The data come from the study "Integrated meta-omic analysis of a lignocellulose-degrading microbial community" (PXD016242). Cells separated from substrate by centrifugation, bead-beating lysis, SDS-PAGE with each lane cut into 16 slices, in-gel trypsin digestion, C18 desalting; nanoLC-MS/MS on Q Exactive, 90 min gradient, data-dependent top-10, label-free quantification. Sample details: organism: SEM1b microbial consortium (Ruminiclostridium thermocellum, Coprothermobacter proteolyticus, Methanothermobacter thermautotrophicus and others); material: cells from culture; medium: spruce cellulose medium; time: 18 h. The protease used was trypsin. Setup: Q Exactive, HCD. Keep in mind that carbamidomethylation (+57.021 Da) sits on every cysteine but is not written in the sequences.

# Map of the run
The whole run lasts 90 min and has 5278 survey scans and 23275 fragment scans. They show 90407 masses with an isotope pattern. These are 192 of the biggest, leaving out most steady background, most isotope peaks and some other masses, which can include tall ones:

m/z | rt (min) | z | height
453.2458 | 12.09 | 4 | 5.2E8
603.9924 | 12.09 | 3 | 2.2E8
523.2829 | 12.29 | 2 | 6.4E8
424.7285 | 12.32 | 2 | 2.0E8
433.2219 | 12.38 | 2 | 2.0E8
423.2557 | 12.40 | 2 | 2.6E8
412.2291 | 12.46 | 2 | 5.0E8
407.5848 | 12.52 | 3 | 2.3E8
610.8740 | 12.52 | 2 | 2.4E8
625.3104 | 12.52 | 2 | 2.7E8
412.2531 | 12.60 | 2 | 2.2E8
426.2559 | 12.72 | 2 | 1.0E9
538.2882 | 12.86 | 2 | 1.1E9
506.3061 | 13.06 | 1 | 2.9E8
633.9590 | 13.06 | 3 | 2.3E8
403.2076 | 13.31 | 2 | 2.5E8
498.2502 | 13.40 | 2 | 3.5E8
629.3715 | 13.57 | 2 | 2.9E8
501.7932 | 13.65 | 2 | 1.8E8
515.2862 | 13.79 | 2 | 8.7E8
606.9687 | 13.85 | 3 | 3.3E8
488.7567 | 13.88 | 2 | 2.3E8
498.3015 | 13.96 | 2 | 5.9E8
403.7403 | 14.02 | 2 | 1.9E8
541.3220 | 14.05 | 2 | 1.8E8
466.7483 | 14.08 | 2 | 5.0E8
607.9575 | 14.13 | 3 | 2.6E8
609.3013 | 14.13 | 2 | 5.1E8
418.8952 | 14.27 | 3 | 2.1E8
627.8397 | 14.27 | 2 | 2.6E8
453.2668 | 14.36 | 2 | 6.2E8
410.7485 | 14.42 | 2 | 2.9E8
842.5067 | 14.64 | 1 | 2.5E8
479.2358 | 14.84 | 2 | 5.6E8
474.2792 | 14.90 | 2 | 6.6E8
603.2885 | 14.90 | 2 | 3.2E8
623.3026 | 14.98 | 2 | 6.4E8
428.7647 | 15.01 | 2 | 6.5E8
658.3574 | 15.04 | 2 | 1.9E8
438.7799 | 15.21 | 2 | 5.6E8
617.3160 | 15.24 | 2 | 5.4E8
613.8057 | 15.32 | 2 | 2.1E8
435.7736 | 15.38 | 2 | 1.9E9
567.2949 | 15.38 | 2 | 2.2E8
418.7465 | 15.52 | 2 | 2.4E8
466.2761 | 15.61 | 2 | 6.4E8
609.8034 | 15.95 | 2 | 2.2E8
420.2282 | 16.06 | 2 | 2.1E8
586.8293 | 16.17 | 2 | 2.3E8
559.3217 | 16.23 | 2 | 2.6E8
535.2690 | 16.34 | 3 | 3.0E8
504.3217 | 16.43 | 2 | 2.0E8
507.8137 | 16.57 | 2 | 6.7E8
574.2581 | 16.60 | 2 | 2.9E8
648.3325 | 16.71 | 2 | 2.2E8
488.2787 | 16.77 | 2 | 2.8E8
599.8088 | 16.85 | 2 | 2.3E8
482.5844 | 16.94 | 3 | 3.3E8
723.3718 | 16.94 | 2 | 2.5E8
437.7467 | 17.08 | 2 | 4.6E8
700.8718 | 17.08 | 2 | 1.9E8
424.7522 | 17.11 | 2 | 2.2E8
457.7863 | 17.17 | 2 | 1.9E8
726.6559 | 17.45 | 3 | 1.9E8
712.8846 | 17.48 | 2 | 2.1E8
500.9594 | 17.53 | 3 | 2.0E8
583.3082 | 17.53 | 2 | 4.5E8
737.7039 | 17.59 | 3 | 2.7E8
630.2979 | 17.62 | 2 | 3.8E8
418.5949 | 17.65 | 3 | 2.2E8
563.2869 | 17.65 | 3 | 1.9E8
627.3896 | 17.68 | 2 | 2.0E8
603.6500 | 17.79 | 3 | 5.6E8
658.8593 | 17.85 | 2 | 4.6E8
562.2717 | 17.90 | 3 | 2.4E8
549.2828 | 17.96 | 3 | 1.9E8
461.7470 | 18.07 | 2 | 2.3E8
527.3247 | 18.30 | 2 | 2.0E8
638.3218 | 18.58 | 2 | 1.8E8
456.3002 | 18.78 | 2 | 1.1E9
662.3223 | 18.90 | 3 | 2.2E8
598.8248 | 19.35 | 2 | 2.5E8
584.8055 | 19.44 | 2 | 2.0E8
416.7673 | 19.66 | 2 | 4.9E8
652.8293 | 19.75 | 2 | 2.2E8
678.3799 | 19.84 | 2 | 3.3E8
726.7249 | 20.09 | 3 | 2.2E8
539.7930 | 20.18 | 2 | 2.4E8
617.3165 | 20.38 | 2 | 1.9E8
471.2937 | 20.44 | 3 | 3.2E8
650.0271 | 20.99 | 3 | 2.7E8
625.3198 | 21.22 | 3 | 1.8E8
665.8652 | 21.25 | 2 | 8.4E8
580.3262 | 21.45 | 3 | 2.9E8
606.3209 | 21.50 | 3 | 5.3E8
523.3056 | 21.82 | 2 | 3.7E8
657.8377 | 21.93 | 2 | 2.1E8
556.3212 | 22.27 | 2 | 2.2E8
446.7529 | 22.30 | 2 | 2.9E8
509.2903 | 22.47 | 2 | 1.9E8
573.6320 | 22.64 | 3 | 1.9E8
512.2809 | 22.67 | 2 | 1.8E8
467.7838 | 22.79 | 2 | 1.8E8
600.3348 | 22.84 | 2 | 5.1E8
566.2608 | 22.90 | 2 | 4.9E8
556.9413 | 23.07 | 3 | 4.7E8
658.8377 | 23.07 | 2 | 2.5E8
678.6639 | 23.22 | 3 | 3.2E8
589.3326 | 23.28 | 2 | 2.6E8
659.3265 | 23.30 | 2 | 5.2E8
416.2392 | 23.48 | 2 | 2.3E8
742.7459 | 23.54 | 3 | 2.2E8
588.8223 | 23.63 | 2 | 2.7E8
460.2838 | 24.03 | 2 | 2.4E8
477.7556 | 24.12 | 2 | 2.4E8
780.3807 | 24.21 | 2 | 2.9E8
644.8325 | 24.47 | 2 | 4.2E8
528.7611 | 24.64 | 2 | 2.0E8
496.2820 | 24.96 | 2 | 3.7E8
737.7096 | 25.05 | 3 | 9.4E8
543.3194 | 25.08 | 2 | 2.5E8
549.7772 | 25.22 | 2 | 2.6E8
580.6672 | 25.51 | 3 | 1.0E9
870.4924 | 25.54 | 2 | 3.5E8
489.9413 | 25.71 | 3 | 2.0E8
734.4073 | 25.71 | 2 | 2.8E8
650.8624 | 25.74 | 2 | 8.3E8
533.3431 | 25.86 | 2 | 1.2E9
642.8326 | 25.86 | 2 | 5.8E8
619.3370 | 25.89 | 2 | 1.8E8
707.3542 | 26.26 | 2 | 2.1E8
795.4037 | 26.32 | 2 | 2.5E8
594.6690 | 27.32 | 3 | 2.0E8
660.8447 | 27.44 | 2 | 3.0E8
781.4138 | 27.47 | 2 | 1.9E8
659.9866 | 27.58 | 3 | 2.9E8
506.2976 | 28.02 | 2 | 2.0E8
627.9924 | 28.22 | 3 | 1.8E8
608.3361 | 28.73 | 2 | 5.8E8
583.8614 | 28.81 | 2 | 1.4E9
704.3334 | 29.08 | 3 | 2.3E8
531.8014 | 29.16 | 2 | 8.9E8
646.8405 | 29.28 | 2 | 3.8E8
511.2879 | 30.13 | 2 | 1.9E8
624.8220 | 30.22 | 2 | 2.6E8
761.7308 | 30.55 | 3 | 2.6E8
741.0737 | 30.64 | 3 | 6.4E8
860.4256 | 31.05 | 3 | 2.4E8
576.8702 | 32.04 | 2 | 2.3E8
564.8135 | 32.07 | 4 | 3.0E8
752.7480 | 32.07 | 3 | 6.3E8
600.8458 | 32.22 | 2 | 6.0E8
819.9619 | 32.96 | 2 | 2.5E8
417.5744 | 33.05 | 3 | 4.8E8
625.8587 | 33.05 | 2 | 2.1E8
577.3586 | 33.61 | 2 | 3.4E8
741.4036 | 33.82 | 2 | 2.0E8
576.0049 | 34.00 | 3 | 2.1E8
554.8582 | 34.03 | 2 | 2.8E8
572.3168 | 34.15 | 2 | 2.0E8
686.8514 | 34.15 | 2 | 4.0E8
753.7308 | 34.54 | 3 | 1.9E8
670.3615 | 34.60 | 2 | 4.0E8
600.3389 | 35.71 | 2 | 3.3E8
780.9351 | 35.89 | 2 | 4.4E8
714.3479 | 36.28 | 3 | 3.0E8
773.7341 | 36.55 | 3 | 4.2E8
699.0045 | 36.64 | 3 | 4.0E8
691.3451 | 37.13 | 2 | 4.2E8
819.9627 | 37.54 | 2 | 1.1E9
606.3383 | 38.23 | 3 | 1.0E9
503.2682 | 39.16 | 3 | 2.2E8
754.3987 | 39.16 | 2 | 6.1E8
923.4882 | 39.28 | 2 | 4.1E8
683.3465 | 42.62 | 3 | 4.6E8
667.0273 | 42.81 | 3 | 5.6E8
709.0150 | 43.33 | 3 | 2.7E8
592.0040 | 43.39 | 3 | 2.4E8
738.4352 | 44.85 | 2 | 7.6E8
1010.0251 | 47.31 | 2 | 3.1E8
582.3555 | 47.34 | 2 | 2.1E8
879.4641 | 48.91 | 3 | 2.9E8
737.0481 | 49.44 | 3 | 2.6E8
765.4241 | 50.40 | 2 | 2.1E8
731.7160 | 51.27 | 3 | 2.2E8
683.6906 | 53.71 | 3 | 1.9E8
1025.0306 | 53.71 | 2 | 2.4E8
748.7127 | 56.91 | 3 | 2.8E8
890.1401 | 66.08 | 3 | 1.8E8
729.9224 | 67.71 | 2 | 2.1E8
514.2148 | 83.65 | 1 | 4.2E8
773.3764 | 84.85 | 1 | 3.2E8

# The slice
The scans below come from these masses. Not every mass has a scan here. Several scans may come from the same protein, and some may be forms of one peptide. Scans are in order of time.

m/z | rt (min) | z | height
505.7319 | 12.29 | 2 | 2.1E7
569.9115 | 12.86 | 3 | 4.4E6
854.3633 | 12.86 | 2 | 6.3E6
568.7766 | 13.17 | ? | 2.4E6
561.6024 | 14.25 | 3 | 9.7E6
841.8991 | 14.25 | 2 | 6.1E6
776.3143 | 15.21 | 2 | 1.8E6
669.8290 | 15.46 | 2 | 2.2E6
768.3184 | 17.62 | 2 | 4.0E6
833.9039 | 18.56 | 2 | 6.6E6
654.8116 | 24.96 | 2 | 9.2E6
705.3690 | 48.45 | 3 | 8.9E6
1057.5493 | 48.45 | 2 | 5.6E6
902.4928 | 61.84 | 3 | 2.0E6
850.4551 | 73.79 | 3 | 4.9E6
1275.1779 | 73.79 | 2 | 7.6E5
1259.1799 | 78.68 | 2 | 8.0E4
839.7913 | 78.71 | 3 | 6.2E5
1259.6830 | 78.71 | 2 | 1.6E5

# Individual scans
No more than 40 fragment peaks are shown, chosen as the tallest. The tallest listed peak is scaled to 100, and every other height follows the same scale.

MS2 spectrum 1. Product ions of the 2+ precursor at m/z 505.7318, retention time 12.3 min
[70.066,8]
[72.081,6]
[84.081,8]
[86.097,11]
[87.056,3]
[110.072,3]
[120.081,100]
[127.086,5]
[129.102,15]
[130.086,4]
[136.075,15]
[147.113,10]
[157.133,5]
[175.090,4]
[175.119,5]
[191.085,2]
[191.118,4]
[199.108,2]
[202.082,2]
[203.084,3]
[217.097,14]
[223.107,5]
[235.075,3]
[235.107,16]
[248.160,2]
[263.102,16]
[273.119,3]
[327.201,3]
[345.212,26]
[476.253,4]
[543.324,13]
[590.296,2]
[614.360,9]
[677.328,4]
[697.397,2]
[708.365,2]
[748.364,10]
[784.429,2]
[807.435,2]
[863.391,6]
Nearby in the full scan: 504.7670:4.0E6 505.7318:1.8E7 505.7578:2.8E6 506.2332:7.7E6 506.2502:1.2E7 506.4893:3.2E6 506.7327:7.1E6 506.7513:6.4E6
Rank 1: FDASNMPTK
How sure: 99%
Source protein: 3-oxoacyl-[acyl-carrier-protein] synthase 2 (Cthe_0932, A3DDY7, Acetivibrio thermocellus)
Peaks accounted for:
[70.066,8] imm P
[72.081,6] ?
[84.081,8] imm K-NH3
[86.097,11] ?
[87.056,3] imm N
[110.072,3] ?
[120.081,100] imm F
[127.086,5] ?
[129.102,15] y1-H2O
[130.086,4] y1-NH3
[136.075,15] ?
[147.113,10] y1
[157.133,5] ?
[175.090,4] ?
[175.119,5] ?
[191.085,2] ?
[191.118,4] ?
[199.108,2] int. PT
[202.082,2] int. SN
[203.084,3] ?
[217.097,14] ?
[223.107,5] ?
[235.075,3] ?
[235.107,16] a2
[248.160,2] y2
[263.102,16] b2
[273.119,3] int. ASN
[327.201,3] y3-H2O
[345.212,26] y3
[476.253,4] y4
[543.324,13] ?
[590.296,2] y5
[614.360,9] ?
[677.328,4] y6
[697.397,2] ?
[708.365,2] ?
[748.364,10] y7
[784.429,2] ?
[807.435,2] ?
[863.391,6] y8

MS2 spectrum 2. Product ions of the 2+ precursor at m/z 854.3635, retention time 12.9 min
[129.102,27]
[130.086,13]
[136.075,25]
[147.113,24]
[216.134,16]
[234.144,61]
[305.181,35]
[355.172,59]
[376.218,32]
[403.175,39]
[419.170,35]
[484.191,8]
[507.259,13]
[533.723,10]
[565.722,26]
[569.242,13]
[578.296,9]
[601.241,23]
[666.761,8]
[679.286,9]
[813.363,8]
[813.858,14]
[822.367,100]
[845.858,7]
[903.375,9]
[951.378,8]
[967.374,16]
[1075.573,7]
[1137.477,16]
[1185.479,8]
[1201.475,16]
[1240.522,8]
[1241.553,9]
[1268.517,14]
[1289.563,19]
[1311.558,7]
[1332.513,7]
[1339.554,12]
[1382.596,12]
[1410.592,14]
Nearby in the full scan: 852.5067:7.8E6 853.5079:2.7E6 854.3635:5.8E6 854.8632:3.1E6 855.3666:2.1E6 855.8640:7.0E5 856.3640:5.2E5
Rank 1: RM(ox)DPYCQYAMAASK
How sure: 90%
Source protein: 3-oxoacyl-[acyl-carrier-protein] synthase 2 (Cthe_0932, A3DDY7, Acetivibrio thermocellus)
Peaks accounted for:
[129.102,27] y1-H2O
[130.086,13] y1-NH3
[136.075,25] imm Y
[147.113,24] y1
[216.134,16] y2-H2O
[234.144,61] y2
[305.181,35] y3
[355.172,59] b3-CH4SO
[376.218,32] y4
[403.175,39] ?
[419.170,35] b3
[484.191,8] b7 2+
[507.259,13] y5
[533.723,10] ?
[565.722,26] b8 2+
[569.242,13] ?
[578.296,9] y6
[601.241,23] b9 2+
[666.761,8] b10 2+
[679.286,9] b5
[813.363,8] ?
[813.858,14] ?
[822.367,100] prec-CH4SO 2+
[845.858,7] prec-NH3 2+
[903.375,9] b7-CH4SO
[951.378,8] ?
[967.374,16] b7
[1075.573,7] ?
[1137.477,16] b9-CH4SO
[1185.479,8] ?
[1201.475,16] b9
[1240.522,8] ?
[1241.553,9] ?
[1268.517,14] b10-CH4SO
[1289.563,19] y11
[1311.558,7] ?
[1332.513,7] b10
[1339.554,12] b11-CH4SO
[1382.596,12] ?
[1410.592,14] b12-CH4SO

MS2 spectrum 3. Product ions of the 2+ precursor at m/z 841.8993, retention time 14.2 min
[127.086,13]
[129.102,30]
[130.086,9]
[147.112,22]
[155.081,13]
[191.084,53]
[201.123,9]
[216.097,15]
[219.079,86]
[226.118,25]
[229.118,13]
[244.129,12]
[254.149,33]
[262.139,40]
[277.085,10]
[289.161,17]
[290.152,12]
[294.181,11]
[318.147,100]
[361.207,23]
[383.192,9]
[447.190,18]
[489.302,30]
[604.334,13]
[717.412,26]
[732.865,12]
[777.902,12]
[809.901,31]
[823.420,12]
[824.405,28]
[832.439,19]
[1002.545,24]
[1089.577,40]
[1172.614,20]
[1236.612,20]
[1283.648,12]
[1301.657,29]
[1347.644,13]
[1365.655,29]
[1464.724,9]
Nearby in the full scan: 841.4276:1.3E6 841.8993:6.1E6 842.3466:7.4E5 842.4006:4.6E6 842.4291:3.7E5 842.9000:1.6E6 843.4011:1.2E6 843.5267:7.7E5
Rank 1: M(ox)AVEM(ox)SGLDLDKVDK
How sure: 99%
Source protein: 3-oxoacyl-[acyl-carrier-protein] synthase 2 (Cthe_0932, A3DDY7, Acetivibrio thermocellus)
Peaks accounted for:
[127.086,13] ?
[129.102,30] y1-H2O
[130.086,9] y1-NH3
[147.112,22] y1
[155.081,13] b2-CH4SO
[191.084,53] a2
[201.123,9] int. VE-CO
[216.097,15] ?
[219.079,86] b2
[226.118,25] ?
[229.118,13] int. VE
[244.129,12] y2-H2O
[254.149,33] b3-CH4SO
[262.139,40] y2
[277.085,10] int. EM(ox)
[289.161,17] ?
[290.152,12] a3
[294.181,11] ?
[318.147,100] b3
[361.207,23] y3
[383.192,9] b4-CH4SO
[447.190,18] b4
[489.302,30] y4
[604.334,13] y5
[717.412,26] y6
[732.865,12] y13 2+
[777.902,12] ?
[809.901,31] prec-CH4SO 2+
[823.420,12] ?
[824.405,28] ?
[832.439,19] y7
[1002.545,24] y9
[1089.577,40] y10
[1172.614,20] y11-CH4SO
[1236.612,20] y11
[1283.648,12] ?
[1301.657,29] y12-CH4SO
[1347.644,13] y12-H2O
[1365.655,29] y12
[1464.724,9] y13

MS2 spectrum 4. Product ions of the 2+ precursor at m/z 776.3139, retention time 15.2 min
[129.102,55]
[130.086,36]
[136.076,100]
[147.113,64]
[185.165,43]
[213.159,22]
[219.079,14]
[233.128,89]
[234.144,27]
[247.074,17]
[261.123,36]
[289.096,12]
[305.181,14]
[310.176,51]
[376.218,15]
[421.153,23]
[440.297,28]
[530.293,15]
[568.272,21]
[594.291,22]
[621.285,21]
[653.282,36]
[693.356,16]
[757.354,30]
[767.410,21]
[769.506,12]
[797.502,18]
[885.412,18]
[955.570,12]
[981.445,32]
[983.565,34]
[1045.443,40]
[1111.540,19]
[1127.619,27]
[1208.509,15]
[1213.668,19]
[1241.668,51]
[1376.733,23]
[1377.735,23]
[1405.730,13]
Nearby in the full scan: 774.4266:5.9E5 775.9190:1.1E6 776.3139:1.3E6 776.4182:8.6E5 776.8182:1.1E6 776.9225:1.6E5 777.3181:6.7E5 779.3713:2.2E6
Relative to scan 2, the neutral mass is about 156.10 Da lighter. The peaks in common include scan 2's y1, y2, y3 and y4.
Rank 1: MDPYCQYAM(ox)AASK
How sure: 99%
Source protein: 3-oxoacyl-[acyl-carrier-protein] synthase 2 (Cthe_0932, A3DDY7, Acetivibrio thermocellus)
Peaks accounted for:
[129.102,55] y1-H2O
[130.086,36] y1-NH3
[136.076,100] imm Y
[147.113,64] y1
[185.165,43] ?
[213.159,22] ?
[219.079,14] a2
[233.128,89] ?
[234.144,27] y2
[247.074,17] b2
[261.123,36] ?
[289.096,12] ?
[305.181,14] y3
[310.176,51] ?
[376.218,15] y4
[421.153,23] int. PYC
[440.297,28] ?
[530.293,15] y6-CH4SO
[568.272,21] ?
[594.291,22] y6
[621.285,21] y11-CH4SO 2+
[653.282,36] y11 2+
[693.356,16] y7-CH4SO
[757.354,30] y7
[767.410,21] ?
[769.506,12] ?
[797.502,18] ?
[885.412,18] y8
[955.570,12] ?
[981.445,32] y9-CH4SO
[983.565,34] ?
[1045.443,40] y9
[1111.540,19] ?
[1127.619,27] ?
[1208.509,15] y10
[1213.668,19] ?
[1241.668,51] ?
[1376.733,23] ?
[1377.735,23] ?
[1405.730,13] ?

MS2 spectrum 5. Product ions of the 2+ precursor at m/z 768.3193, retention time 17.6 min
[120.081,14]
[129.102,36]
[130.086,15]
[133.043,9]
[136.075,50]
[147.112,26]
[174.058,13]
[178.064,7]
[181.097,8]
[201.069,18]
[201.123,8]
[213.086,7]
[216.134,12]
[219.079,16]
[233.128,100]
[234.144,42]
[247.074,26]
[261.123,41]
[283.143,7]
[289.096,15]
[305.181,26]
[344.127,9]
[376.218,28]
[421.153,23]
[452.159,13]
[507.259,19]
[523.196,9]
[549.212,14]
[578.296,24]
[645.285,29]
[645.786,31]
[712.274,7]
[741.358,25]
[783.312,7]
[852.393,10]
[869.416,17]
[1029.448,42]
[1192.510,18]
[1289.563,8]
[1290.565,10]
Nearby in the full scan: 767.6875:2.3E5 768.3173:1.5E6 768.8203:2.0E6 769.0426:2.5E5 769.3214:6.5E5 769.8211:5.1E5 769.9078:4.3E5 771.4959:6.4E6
Compared with scan 4, the neutral mass is about 15.99 Da lighter. Shared peaks include scan 4's b2, y1, y2, y3 and y4. Shifted by that mass: that scan's y6 to 578.296, y7 to 741.358, y8 to 869.416, y9 to 1029.448, y10 to 1192.510.
Rank 1: MDPYCQYAMAASK
How sure: 99%
Source protein: 3-oxoacyl-[acyl-carrier-protein] synthase 2 (Cthe_0932, A3DDY7, Acetivibrio thermocellus)
Peaks accounted for:
[120.081,14] ?
[129.102,36] y1-H2O
[130.086,15] y1-NH3
[133.043,9] imm C(cam)
[136.075,50] imm Y
[147.112,26] y1
[174.058,13] ?
[178.064,7] ?
[181.097,8] ?
[201.069,18] ?
[201.123,8] ?
[213.086,7] int. DP
[216.134,12] y2-H2O
[219.079,16] a2
[233.128,100] int. PY-CO
[234.144,42] y2
[247.074,26] b2
[261.123,41] int. PY
[283.143,7] ?
[289.096,15] int. CQ
[305.181,26] y3
[344.127,9] b3
[376.218,28] y4
[421.153,23] int. PYC
[452.159,13] int. YCQ
[507.259,19] y5
[523.196,9] int. CQYA
[549.212,14] int. PYCQ
[578.296,24] y6
[645.285,29] y11 2+
[645.786,31] y11 2+ isotope
[712.274,7] int. PYCQY
[741.358,25] y7
[783.312,7] int. PYCQYA
[852.393,10] y8-NH3
[869.416,17] y8
[1029.448,42] y9
[1192.510,18] y10
[1289.563,8] y11
[1290.565,10] y11 isotope

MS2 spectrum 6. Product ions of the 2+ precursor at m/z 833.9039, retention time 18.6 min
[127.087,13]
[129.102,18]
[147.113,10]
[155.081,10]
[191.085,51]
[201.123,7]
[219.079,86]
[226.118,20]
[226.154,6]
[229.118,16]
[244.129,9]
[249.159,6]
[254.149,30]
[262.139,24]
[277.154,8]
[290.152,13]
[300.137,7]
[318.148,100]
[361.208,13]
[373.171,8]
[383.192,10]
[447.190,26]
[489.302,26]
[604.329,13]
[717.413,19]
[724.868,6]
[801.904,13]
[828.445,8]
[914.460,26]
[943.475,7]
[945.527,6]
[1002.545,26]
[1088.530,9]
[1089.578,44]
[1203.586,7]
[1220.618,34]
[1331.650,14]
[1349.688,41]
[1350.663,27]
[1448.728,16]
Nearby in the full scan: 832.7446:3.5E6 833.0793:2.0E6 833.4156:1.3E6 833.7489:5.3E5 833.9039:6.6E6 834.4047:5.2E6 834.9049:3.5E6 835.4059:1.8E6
Relative to scan 3, this peptide measures about 15.99 Da lighter. Recurring here: scan 3's y1, y2, y3, y4, y5, y6, y9 and y10. Moved by the same mass, divided by the ion's charge: scan 3's y11 to 1220.618, y13 to 1448.728, y13 2+ to 724.868.
Rank 1: M(ox)AVEMSGLDLDKVDK
How sure: 99%
Source protein: 3-oxoacyl-[acyl-carrier-protein] synthase 2 (Cthe_0932, A3DDY7, Acetivibrio thermocellus)
Peaks accounted for:
[127.087,13] ?
[129.102,18] y1-H2O
[147.113,10] y1
[155.081,10] b2-CH4SO
[191.085,51] a2
[201.123,7] int. VE-CO
[219.079,86] b2
[226.118,20] ?
[226.154,6] ?
[229.118,16] int. VE
[244.129,9] y2-H2O
[249.159,6] ?
[254.149,30] b3-CH4SO
[262.139,24] y2
[277.154,8] ?
[290.152,13] a3
[300.137,7] b3-H2O
[318.148,100] b3
[361.208,13] y3
[373.171,8] int. SGLD
[383.192,10] b4-CH4SO
[447.190,26] b4
[489.302,26] y4
[604.329,13] y5
[717.413,19] y6
[724.868,6] y13 2+
[801.904,13] prec-CH4SO 2+
[828.445,8] ?
[914.460,26] ?
[943.475,7] ?
[945.527,6] y8
[1002.545,26] y9
[1088.530,9] ?
[1089.578,44] y10
[1203.586,7] y11-NH3
[1220.618,34] y11
[1331.650,14] y12-H2O
[1349.688,41] ?
[1350.663,27] ?
[1448.728,16] y13

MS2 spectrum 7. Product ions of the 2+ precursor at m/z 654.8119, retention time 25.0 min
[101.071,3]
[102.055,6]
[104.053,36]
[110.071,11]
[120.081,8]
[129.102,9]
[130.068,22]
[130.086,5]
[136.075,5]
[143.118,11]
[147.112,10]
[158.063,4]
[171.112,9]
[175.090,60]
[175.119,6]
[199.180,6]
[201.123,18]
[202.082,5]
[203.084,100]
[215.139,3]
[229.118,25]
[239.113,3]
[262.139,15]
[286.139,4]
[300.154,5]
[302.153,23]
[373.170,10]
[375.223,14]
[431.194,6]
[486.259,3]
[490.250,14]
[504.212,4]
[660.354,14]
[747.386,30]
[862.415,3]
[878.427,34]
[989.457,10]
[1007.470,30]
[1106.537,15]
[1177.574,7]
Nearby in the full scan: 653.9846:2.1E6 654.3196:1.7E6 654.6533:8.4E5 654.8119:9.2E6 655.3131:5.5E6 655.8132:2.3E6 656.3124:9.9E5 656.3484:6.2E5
Rank 1: MAVEMSGLDLDK
How sure: 99%
Source protein: 3-oxoacyl-[acyl-carrier-protein] synthase 2 (Cthe_0932, A3DDY7, Acetivibrio thermocellus)
Peaks accounted for:
[101.071,3] ?
[102.055,6] imm E
[104.053,36] imm M
[110.071,11] ?
[120.081,8] ?
[129.102,9] y1-H2O
[130.068,22] ?
[130.086,5] y1-NH3
[136.075,5] ?
[143.118,11] int. AV-CO
[147.112,10] y1
[158.063,4] ?
[171.112,9] int. AV
[175.090,60] a2
[175.119,6] ?
[199.180,6] ?
[201.123,18] int. VE-CO
[202.082,5] ?
[203.084,100] b2
[215.139,3] ?
[229.118,25] int. VE
[239.113,3] ?
[262.139,15] y2
[286.139,4] int. GLD
[300.154,5] int. AVE
[302.153,23] b3
[373.170,10] int. SGLD
[375.223,14] y3
[431.194,6] b4
[486.259,3] ?
[490.250,14] y4
[504.212,4] ?
[660.354,14] y6
[747.386,30] y7
[862.415,3] ?
[878.427,34] y8
[989.457,10] y9-H2O
[1007.470,30] y9
[1106.537,15] y10
[1177.574,7] y11

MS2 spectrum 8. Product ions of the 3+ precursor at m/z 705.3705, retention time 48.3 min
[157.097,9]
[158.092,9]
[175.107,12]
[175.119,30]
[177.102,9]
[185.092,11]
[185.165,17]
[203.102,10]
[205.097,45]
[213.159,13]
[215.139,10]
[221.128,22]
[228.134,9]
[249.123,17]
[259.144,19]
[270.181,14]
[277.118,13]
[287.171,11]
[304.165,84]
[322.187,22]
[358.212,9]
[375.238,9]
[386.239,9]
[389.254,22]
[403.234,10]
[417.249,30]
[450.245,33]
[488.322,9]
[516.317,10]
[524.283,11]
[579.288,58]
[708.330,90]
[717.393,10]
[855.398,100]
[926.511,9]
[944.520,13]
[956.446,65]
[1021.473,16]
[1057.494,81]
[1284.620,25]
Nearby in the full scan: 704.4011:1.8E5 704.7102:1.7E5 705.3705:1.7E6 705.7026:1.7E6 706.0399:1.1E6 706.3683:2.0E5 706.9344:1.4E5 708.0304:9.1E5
Rank 1: FGVIVGSGIGGITTFEEQFR
How sure: 99%
Source protein: 3-oxoacyl-[acyl-carrier-protein] synthase 2 (Cthe_0932, A3DDY7, Acetivibrio thermocellus)
Peaks accounted for:
[157.097,9] int. GV
[158.092,9] y1-NH3
[175.107,12] int. TT-CO
[175.119,30] y1
[177.102,9] a2
[185.092,11] int. TT-H2O
[185.165,17] int. VI-CO
[203.102,10] int. TT
[205.097,45] b2
[213.159,13] int. VI
[215.139,10] int. IT
[221.128,22] int. TF-CO
[228.134,9] int. GIG
[249.123,17] int. TF
[259.144,19] ?
[270.181,14] int. GVI
[277.118,13] int. FE
[287.171,11] ?
[304.165,84] b3
[322.187,22] y2
[358.212,9] ?
[375.238,9] ?
[386.239,9] ?
[389.254,22] a4
[403.234,10] ?
[417.249,30] b4
[450.245,33] y3
[488.322,9] a5
[516.317,10] b5
[524.283,11] ?
[579.288,58] y4
[708.330,90] y5
[717.393,10] b8
[855.398,100] y6
[926.511,9] b11-H2O
[944.520,13] b11
[956.446,65] y7
[1021.473,16] ?
[1057.494,81] y8
[1284.620,25] y11

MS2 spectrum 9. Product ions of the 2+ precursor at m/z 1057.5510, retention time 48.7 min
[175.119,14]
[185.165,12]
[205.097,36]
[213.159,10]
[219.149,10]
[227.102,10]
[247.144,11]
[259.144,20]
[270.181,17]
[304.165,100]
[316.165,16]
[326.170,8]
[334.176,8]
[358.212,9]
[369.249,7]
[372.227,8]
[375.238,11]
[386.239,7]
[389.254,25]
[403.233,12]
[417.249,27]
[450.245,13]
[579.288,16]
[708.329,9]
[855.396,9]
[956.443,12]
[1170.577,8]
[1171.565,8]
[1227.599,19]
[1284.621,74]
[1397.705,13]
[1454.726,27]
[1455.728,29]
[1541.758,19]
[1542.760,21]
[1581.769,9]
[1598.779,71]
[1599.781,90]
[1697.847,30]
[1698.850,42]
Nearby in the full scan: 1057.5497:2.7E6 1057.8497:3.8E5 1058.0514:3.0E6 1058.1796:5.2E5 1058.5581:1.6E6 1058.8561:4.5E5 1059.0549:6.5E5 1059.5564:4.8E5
Same neutral mass as scan 8, at another charge and at about the same time. The peaks in common include scan 8's b4, y1, y3, y4, y5, y6, y7 and y11.
Rank 1: FGVIVGSGIGGITTFEEQFR
How sure: 99%
Source protein: 3-oxoacyl-[acyl-carrier-protein] synthase 2 (Cthe_0932, A3DDY7, Acetivibrio thermocellus)
Peaks accounted for:
[175.119,14] y1
[185.165,12] int. VI-CO
[205.097,36] b2
[213.159,10] int. VI
[219.149,10] ?
[227.102,10] ?
[247.144,11] ?
[259.144,20] ?
[270.181,17] int. GVI
[304.165,100] b3
[316.165,16] ?
[326.170,8] ?
[334.176,8] ?
[358.212,9] ?
[369.249,7] int. GVIV
[372.227,8] ?
[375.238,11] ?
[386.239,7] ?
[389.254,25] a4
[403.233,12] ?
[417.249,27] b4
[450.245,13] y3
[579.288,16] y4
[708.329,9] y5
[855.396,9] y6
[956.443,12] y7
[1170.577,8] y9
[1171.565,8] ?
[1227.599,19] y10
[1284.621,74] y11
[1397.705,13] y12
[1454.726,27] y13
[1455.728,29] y13 isotope
[1541.758,19] y14
[1542.760,21] y14 isotope
[1581.769,9] ?
[1598.779,71] y15
[1599.781,90] y15 isotope
[1697.847,30] y16
[1698.850,42] y16 isotope

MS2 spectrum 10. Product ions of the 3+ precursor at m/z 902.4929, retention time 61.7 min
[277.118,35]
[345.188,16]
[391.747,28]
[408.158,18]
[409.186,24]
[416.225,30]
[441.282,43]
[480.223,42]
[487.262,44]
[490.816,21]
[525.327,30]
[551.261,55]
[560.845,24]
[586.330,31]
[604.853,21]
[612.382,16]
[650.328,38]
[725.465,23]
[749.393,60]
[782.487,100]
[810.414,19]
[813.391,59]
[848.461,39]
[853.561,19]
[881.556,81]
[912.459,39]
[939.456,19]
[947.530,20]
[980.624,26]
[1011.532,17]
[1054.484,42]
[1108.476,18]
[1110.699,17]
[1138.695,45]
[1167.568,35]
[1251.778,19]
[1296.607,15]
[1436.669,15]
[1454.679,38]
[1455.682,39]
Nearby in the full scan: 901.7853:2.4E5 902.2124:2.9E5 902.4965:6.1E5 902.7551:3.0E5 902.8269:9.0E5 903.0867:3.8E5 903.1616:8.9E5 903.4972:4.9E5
Rank 1: RVVVTGLGVVSALGTEIDEFW(diox)NAIK
How sure: 85%
Alternative assignments: other, 15%
Source protein: 3-oxoacyl-[acyl-carrier-protein] synthase 2 (Cthe_0932, A3DDY7, Acetivibrio thermocellus)
Peaks accounted for:
[277.118,35] int. EF
[345.188,16] ?
[391.747,28] b8 2+
[408.158,18] ?
[409.186,24] ?
[416.225,30] ?
[441.282,43] b9 2+
[480.223,42] ?
[487.262,44] ?
[490.816,21] b10 2+
[525.327,30] b11-H2O 2+
[551.261,55] ?
[560.845,24] b12-H2O 2+
[586.330,31] ?
[604.853,21] ?
[612.382,16] b6
[650.328,38] ?
[725.465,23] b7
[749.393,60] ?
[782.487,100] b8
[810.414,19] y6
[813.391,59] ?
[848.461,39] ?
[853.561,19] a9
[881.556,81] b9
[912.459,39] ?
[939.456,19] y7
[947.530,20] ?
[980.624,26] b10
[1011.532,17] ?
[1054.484,42] y8
[1108.476,18] ?
[1110.699,17] a12
[1138.695,45] b12
[1167.568,35] y9
[1251.778,19] b13
[1296.607,15] y10
[1436.669,15] y12-H2O
[1454.679,38] y12
[1455.682,39] y12 isotope

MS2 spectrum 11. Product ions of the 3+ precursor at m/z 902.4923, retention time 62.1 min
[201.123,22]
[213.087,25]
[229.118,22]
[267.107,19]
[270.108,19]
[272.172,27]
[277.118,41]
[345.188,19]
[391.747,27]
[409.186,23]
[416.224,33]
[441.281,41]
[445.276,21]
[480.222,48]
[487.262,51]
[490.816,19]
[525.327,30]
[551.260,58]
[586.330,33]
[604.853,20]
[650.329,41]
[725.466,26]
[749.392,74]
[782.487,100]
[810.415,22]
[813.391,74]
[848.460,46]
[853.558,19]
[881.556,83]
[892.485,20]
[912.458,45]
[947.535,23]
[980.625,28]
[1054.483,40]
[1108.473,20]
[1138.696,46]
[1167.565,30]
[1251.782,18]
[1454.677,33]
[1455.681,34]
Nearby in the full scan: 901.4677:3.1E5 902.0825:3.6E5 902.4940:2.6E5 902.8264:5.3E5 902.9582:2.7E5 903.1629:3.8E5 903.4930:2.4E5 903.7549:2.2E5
Rank 1: RVVVTGLGVVSALGTEIDEFW(diox)NAIK
How sure: 40%
Alternative assignments: other, 60%
Source protein: 3-oxoacyl-[acyl-carrier-protein] synthase 2 (Cthe_0932, A3DDY7, Acetivibrio thermocellus), if the peptide is right
Peaks accounted for:
[201.123,22] ?
[213.087,25] ?
[229.118,22] ?
[267.107,19] ?
[270.108,19] ?
[272.172,27] ?
[277.118,41] ?
[345.188,19] ?
[391.747,27] b8 2+
[409.186,23] ?
[416.224,33] ?
[441.281,41] b9 2+
[445.276,21] y4
[480.222,48] ?
[487.262,51] ?
[490.816,19] b10 2+
[525.327,30] b11-H2O 2+
[551.260,58] ?
[586.330,33] ?
[604.853,20] ?
[650.329,41] ?
[725.466,26] b7
[749.392,74] ?
[782.487,100] b8
[810.415,22] y6
[813.391,74] ?
[848.460,46] ?
[853.558,19] a9
[881.556,83] b9
[892.485,20] ?
[912.458,45] ?
[947.535,23] ?
[980.625,28] b10
[1054.483,40] y8
[1108.473,20] ?
[1138.696,46] b12
[1167.565,30] y9
[1251.782,18] b13
[1454.677,33] y12
[1455.681,34] y12 isotope

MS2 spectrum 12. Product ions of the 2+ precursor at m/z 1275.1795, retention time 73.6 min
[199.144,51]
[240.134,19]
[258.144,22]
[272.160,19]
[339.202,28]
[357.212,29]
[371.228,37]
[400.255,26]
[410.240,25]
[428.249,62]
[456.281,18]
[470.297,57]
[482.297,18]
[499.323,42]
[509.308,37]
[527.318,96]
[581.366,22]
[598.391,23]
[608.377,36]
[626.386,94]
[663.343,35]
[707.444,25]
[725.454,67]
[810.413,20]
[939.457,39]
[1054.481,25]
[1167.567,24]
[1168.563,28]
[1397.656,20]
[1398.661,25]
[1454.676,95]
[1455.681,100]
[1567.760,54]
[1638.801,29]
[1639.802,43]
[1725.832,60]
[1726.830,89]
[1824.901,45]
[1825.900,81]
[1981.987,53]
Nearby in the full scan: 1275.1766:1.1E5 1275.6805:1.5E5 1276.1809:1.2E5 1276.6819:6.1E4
Relative to scan 10, this peptide measures about 156.11 Da lighter. Shared peaks include that scan's y6, y7, y8, y9 and y12. Moved by the same mass: scan 10's b6 to 456.281 (b5 here), b8 to 626.386 (b7 here), b9 to 725.454 (b8 here).
Rank 1: VVVTGLGVVSALGTEIDEFW(diox)NAIK
How sure: 85%
Alternative assignments: other, 15%
Source protein: 3-oxoacyl-[acyl-carrier-protein] synthase 2 (Cthe_0932, A3DDY7, Acetivibrio thermocellus)
Peaks accounted for:
[199.144,51] b2
[240.134,19] int. VTG-H2O
[258.144,22] int. VTG
[272.160,19] int. TGL
[339.202,28] ?
[357.212,29] int. VVTG
[371.228,37] int. VTGL
[400.255,26] ?
[410.240,25] ?
[428.249,62] y4-NH3
[456.281,18] b5
[470.297,57] ?
[482.297,18] ?
[499.323,42] ?
[509.308,37] ?
[527.318,96] ?
[581.366,22] ?
[598.391,23] a7
[608.377,36] b7-H2O
[626.386,94] b7
[663.343,35] y5
[707.444,25] b8-H2O
[725.454,67] b8
[810.413,20] y6
[939.457,39] y7
[1054.481,25] y8
[1167.567,24] y9
[1168.563,28] y9 isotope
[1397.656,20] y11
[1398.661,25] y11 isotope
[1454.676,95] y12
[1455.681,100] y12 isotope
[1567.760,54] y13
[1638.801,29] y14
[1639.802,43] y14 isotope
[1725.832,60] y15
[1726.830,89] y15 isotope
[1824.901,45] y16
[1825.900,81] y16 isotope
[1981.987,53] ?

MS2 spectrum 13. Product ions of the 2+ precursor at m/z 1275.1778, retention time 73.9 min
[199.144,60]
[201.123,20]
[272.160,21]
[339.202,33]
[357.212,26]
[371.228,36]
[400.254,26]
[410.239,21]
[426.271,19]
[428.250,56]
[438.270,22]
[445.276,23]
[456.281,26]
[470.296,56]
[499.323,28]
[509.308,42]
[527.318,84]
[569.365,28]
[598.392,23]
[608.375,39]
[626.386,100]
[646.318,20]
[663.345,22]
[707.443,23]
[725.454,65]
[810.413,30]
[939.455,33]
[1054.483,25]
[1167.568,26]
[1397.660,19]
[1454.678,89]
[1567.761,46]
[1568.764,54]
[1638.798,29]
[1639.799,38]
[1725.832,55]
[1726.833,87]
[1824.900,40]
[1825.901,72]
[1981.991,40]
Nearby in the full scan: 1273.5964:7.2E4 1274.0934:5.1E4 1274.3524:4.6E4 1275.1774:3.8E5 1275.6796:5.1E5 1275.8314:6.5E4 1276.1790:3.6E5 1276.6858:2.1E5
Same precursor as scan 12 and at about the same time. The peaks in common include scan 12's y8, y9, y11, y12, y13, y14, y15 and y16.
Rank 1: VVVTGLGVVSALGTEIDEFW(diox)NAIK
How sure: 90%
Source protein: 3-oxoacyl-[acyl-carrier-protein] synthase 2 (Cthe_0932, A3DDY7, Acetivibrio thermocellus)
Peaks accounted for:
[199.144,60] b2
[201.123,20] int. VT
[272.160,21] int. TGL
[339.202,33] ?
[357.212,26] int. VVTG
[371.228,36] int. VTGL
[400.254,26] ?
[410.239,21] ?
[426.271,19] ?
[428.250,56] y4-NH3
[438.270,22] b5-H2O
[445.276,23] y4
[456.281,26] b5
[470.296,56] ?
[499.323,28] ?
[509.308,42] ?
[527.318,84] ?
[569.365,28] b6
[598.392,23] a7
[608.375,39] b7-H2O
[626.386,100] b7
[646.318,20] y5-NH3
[663.345,22] y5
[707.443,23] b8-H2O
[725.454,65] b8
[810.413,30] y6
[939.455,33] y7
[1054.483,25] y8
[1167.568,26] y9
[1397.660,19] y11
[1454.678,89] y12
[1567.761,46] y13
[1568.764,54] y13 isotope
[1638.798,29] y14
[1639.799,38] y14 isotope
[1725.832,55] y15
[1726.833,87] y15 isotope
[1824.900,40] y16
[1825.901,72] y16 isotope
[1981.991,40] ?

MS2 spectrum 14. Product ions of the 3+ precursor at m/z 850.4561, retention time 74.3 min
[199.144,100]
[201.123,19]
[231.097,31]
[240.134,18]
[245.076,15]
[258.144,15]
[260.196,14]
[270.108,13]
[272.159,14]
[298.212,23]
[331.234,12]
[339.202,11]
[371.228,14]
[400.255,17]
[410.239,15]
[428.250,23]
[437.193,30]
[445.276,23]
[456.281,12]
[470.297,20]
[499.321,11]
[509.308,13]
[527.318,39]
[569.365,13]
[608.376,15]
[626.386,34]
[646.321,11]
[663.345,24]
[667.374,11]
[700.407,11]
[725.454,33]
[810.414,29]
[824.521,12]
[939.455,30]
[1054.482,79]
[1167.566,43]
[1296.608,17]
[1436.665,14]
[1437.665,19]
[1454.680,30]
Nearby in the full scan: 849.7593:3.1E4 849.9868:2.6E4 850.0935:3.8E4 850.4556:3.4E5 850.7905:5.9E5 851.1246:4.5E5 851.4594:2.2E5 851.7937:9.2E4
The same neutral mass as scan 12, at another charge. Shared peaks include that scan's b7, b8, y5, y6, y7, y8, y9 and y12.
Rank 1: VVVTGLGVVSALGTEIDEFW(diox)NAIK
How sure: 90%
Source protein: 3-oxoacyl-[acyl-carrier-protein] synthase 2 (Cthe_0932, A3DDY7, Acetivibrio thermocellus)
Peaks accounted for:
[199.144,100] b2
[201.123,19] int. VT
[231.097,31] int. TE
[240.134,18] int. VTG-H2O
[245.076,15] int. DE
[258.144,15] int. VTG
[260.196,14] y2
[270.108,13] ?
[272.159,14] int. TGL
[298.212,23] b3
[331.234,12] y3
[339.202,11] ?
[371.228,14] int. VTGL
[400.255,17] ?
[410.239,15] ?
[428.250,23] y4-NH3
[437.193,30] ?
[445.276,23] y4
[456.281,12] b5
[470.297,20] ?
[499.321,11] ?
[509.308,13] ?
[527.318,39] ?
[569.365,13] b6
[608.376,15] b7-H2O
[626.386,34] b7
[646.321,11] y5-NH3
[663.345,24] y5
[667.374,11] ?
[700.407,11] ?
[725.454,33] b8
[810.414,29] y6
[824.521,12] b9
[939.455,30] y7
[1054.482,79] y8
[1167.566,43] y9
[1296.608,17] y10
[1436.665,14] y12-H2O
[1437.665,19] y12-H2O isotope
[1454.680,30] y12

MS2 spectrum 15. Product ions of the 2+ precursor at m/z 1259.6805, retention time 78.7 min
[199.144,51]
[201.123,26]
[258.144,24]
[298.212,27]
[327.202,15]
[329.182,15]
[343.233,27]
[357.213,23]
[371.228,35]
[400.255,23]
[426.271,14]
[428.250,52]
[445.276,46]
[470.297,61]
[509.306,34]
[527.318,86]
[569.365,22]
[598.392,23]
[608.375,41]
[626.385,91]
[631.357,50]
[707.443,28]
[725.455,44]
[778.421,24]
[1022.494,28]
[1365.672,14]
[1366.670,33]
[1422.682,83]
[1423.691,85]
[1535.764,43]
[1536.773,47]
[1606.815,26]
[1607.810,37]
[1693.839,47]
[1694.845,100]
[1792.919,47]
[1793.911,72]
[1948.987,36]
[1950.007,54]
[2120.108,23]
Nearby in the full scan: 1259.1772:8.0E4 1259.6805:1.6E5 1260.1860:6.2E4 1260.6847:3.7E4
Rank 1: VVVTGLGVVSALGTEIDEFWNAIK selected as M+1
How sure: 99%
Source protein: 3-oxoacyl-[acyl-carrier-protein] synthase 2 (Cthe_0932, A3DDY7, Acetivibrio thermocellus)
Peaks accounted for:
[199.144,51] b2
[201.123,26] int. VT
[258.144,24] int. VTG
[298.212,27] b3
[327.202,15] int. GLGV
[329.182,15] int. TGLG
[343.233,27] ?
[357.213,23] int. VVTG
[371.228,35] int. VTGL
[400.255,23] ?
[426.271,14] ?
[428.250,52] y4-NH3
[445.276,46] y4
[470.297,61] ?
[509.306,34] ?
[527.318,86] ?
[569.365,22] b6
[598.392,23] a7
[608.375,41] b7-H2O
[626.385,91] b7
[631.357,50] y5
[707.443,28] b8-H2O
[725.455,44] b8
[778.421,24] y6
[1022.494,28] y8
[1365.672,14] y11
[1366.670,33] y11 isotope
[1422.682,83] y12
[1423.691,85] y12 isotope
[1535.764,43] y13
[1536.773,47] y13 isotope
[1606.815,26] y14
[1607.810,37] y14 isotope
[1693.839,47] y15
[1694.845,100] y15 isotope
[1792.919,47] y16
[1793.911,72] y16 isotope
[1948.987,36] y18
[1950.007,54] ?
[2120.108,23] ?

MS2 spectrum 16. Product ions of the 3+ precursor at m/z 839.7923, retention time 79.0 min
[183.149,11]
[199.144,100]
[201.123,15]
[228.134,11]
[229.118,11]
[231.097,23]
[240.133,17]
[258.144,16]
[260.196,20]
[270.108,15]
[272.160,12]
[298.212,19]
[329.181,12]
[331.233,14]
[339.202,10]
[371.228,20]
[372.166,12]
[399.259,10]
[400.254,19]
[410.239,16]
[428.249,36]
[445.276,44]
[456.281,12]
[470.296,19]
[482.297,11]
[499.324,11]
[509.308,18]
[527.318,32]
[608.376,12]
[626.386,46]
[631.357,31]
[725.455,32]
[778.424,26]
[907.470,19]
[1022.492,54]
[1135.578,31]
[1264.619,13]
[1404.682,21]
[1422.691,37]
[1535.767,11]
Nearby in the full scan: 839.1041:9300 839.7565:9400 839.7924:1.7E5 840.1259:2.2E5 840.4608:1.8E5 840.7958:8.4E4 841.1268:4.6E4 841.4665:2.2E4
Compared with scan 13, the neutral mass is about 31.99 Da lighter. Shared peaks include that scan's b2, b5, b7, b8 and y4. Shifted by that mass: scan 13's y5 to 631.357, y6 to 778.424, y7 to 907.470, y8 to 1022.492, y9 to 1135.578.
Rank 1: VVVTGLGVVSALGTEIDEFWNAIK
How sure: 99%
Source protein: 3-oxoacyl-[acyl-carrier-protein] synthase 2 (Cthe_0932, A3DDY7, Acetivibrio thermocellus)
Peaks accounted for:
[183.149,11] ?
[199.144,100] b2
[201.123,15] int. VT
[228.134,11] int. GLG
[229.118,11] int. ID
[231.097,23] int. TE
[240.133,17] int. VTG-H2O
[258.144,16] int. VTG
[260.196,20] y2
[270.108,15] ?
[272.160,12] int. TGL
[298.212,19] b3
[329.181,12] int. TGLG
[331.233,14] y3
[339.202,10] ?
[371.228,20] int. VTGL
[372.166,12] int. WNA
[399.259,10] b4
[400.254,19] ?
[410.239,16] ?
[428.249,36] y4-NH3
[445.276,44] y4
[456.281,12] b5
[470.296,19] ?
[482.297,11] ?
[499.324,11] ?
[509.308,18] ?
[527.318,32] ?
[608.376,12] b7-H2O
[626.386,46] b7
[631.357,31] y5
[725.455,32] b8
[778.424,26] y6
[907.470,19] y7
[1022.492,54] y8
[1135.578,31] y9
[1264.619,13] y10
[1404.682,21] y12-H2O
[1422.691,37] y12
[1535.767,11] y13

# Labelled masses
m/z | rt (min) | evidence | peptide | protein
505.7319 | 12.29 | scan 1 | FDASNMPTK | 3-oxoacyl-[acyl-carrier-protein] synthase 2 (A3DDY7)
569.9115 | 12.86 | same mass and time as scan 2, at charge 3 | RM(ox)DPYCQYAMAASK | 3-oxoacyl-[acyl-carrier-protein] synthase 2 (A3DDY7)
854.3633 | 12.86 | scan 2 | RM(ox)DPYCQYAMAASK | 3-oxoacyl-[acyl-carrier-protein] synthase 2 (A3DDY7)
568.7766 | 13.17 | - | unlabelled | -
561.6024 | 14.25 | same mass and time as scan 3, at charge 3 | M(ox)AVEM(ox)SGLDLDKVDK | 3-oxoacyl-[acyl-carrier-protein] synthase 2 (A3DDY7)
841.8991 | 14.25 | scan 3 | M(ox)AVEM(ox)SGLDLDKVDK | 3-oxoacyl-[acyl-carrier-protein] synthase 2 (A3DDY7)
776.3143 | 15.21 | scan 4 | MDPYCQYAM(ox)AASK | 3-oxoacyl-[acyl-carrier-protein] synthase 2 (A3DDY7)
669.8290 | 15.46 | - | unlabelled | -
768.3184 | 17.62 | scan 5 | MDPYCQYAMAASK | 3-oxoacyl-[acyl-carrier-protein] synthase 2 (A3DDY7)
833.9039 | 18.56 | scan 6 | M(ox)AVEMSGLDLDKVDK | 3-oxoacyl-[acyl-carrier-protein] synthase 2 (A3DDY7)
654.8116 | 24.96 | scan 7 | MAVEMSGLDLDK | 3-oxoacyl-[acyl-carrier-protein] synthase 2 (A3DDY7)
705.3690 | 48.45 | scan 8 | FGVIVGSGIGGITTFEEQFR | 3-oxoacyl-[acyl-carrier-protein] synthase 2 (A3DDY7)
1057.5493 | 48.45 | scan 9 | FGVIVGSGIGGITTFEEQFR | 3-oxoacyl-[acyl-carrier-protein] synthase 2 (A3DDY7)
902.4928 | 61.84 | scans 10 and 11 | RVVVTGLGVVSALGTEIDEFW(diox)NAIK | 3-oxoacyl-[acyl-carrier-protein] synthase 2 (A3DDY7)
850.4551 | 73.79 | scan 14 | VVVTGLGVVSALGTEIDEFW(diox)NAIK | 3-oxoacyl-[acyl-carrier-protein] synthase 2 (A3DDY7)
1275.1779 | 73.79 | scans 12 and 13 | VVVTGLGVVSALGTEIDEFW(diox)NAIK | 3-oxoacyl-[acyl-carrier-protein] synthase 2 (A3DDY7)
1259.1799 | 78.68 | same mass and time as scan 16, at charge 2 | VVVTGLGVVSALGTEIDEFWNAIK | 3-oxoacyl-[acyl-carrier-protein] synthase 2 (A3DDY7)
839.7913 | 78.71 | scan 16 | VVVTGLGVVSALGTEIDEFWNAIK | 3-oxoacyl-[acyl-carrier-protein] synthase 2 (A3DDY7)
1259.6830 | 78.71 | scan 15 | VVVTGLGVVSALGTEIDEFWNAIK selected as M+1 | 3-oxoacyl-[acyl-carrier-protein] synthase 2 (A3DDY7)

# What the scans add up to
- Scans 1, 2, 3, 4, 5, 6, 7, 8, 9, 10, 12, 13, 14, 15 and 16: 8 peptides of 3-oxoacyl-[acyl-carrier-protein] synthase 2 (Cthe_0932, A3DDY7, Acetivibrio thermocellus). These scans cover residues 4-28, 40-48, 69-97 and 100-119 of its 411 residues. Scan 11 may belong here too.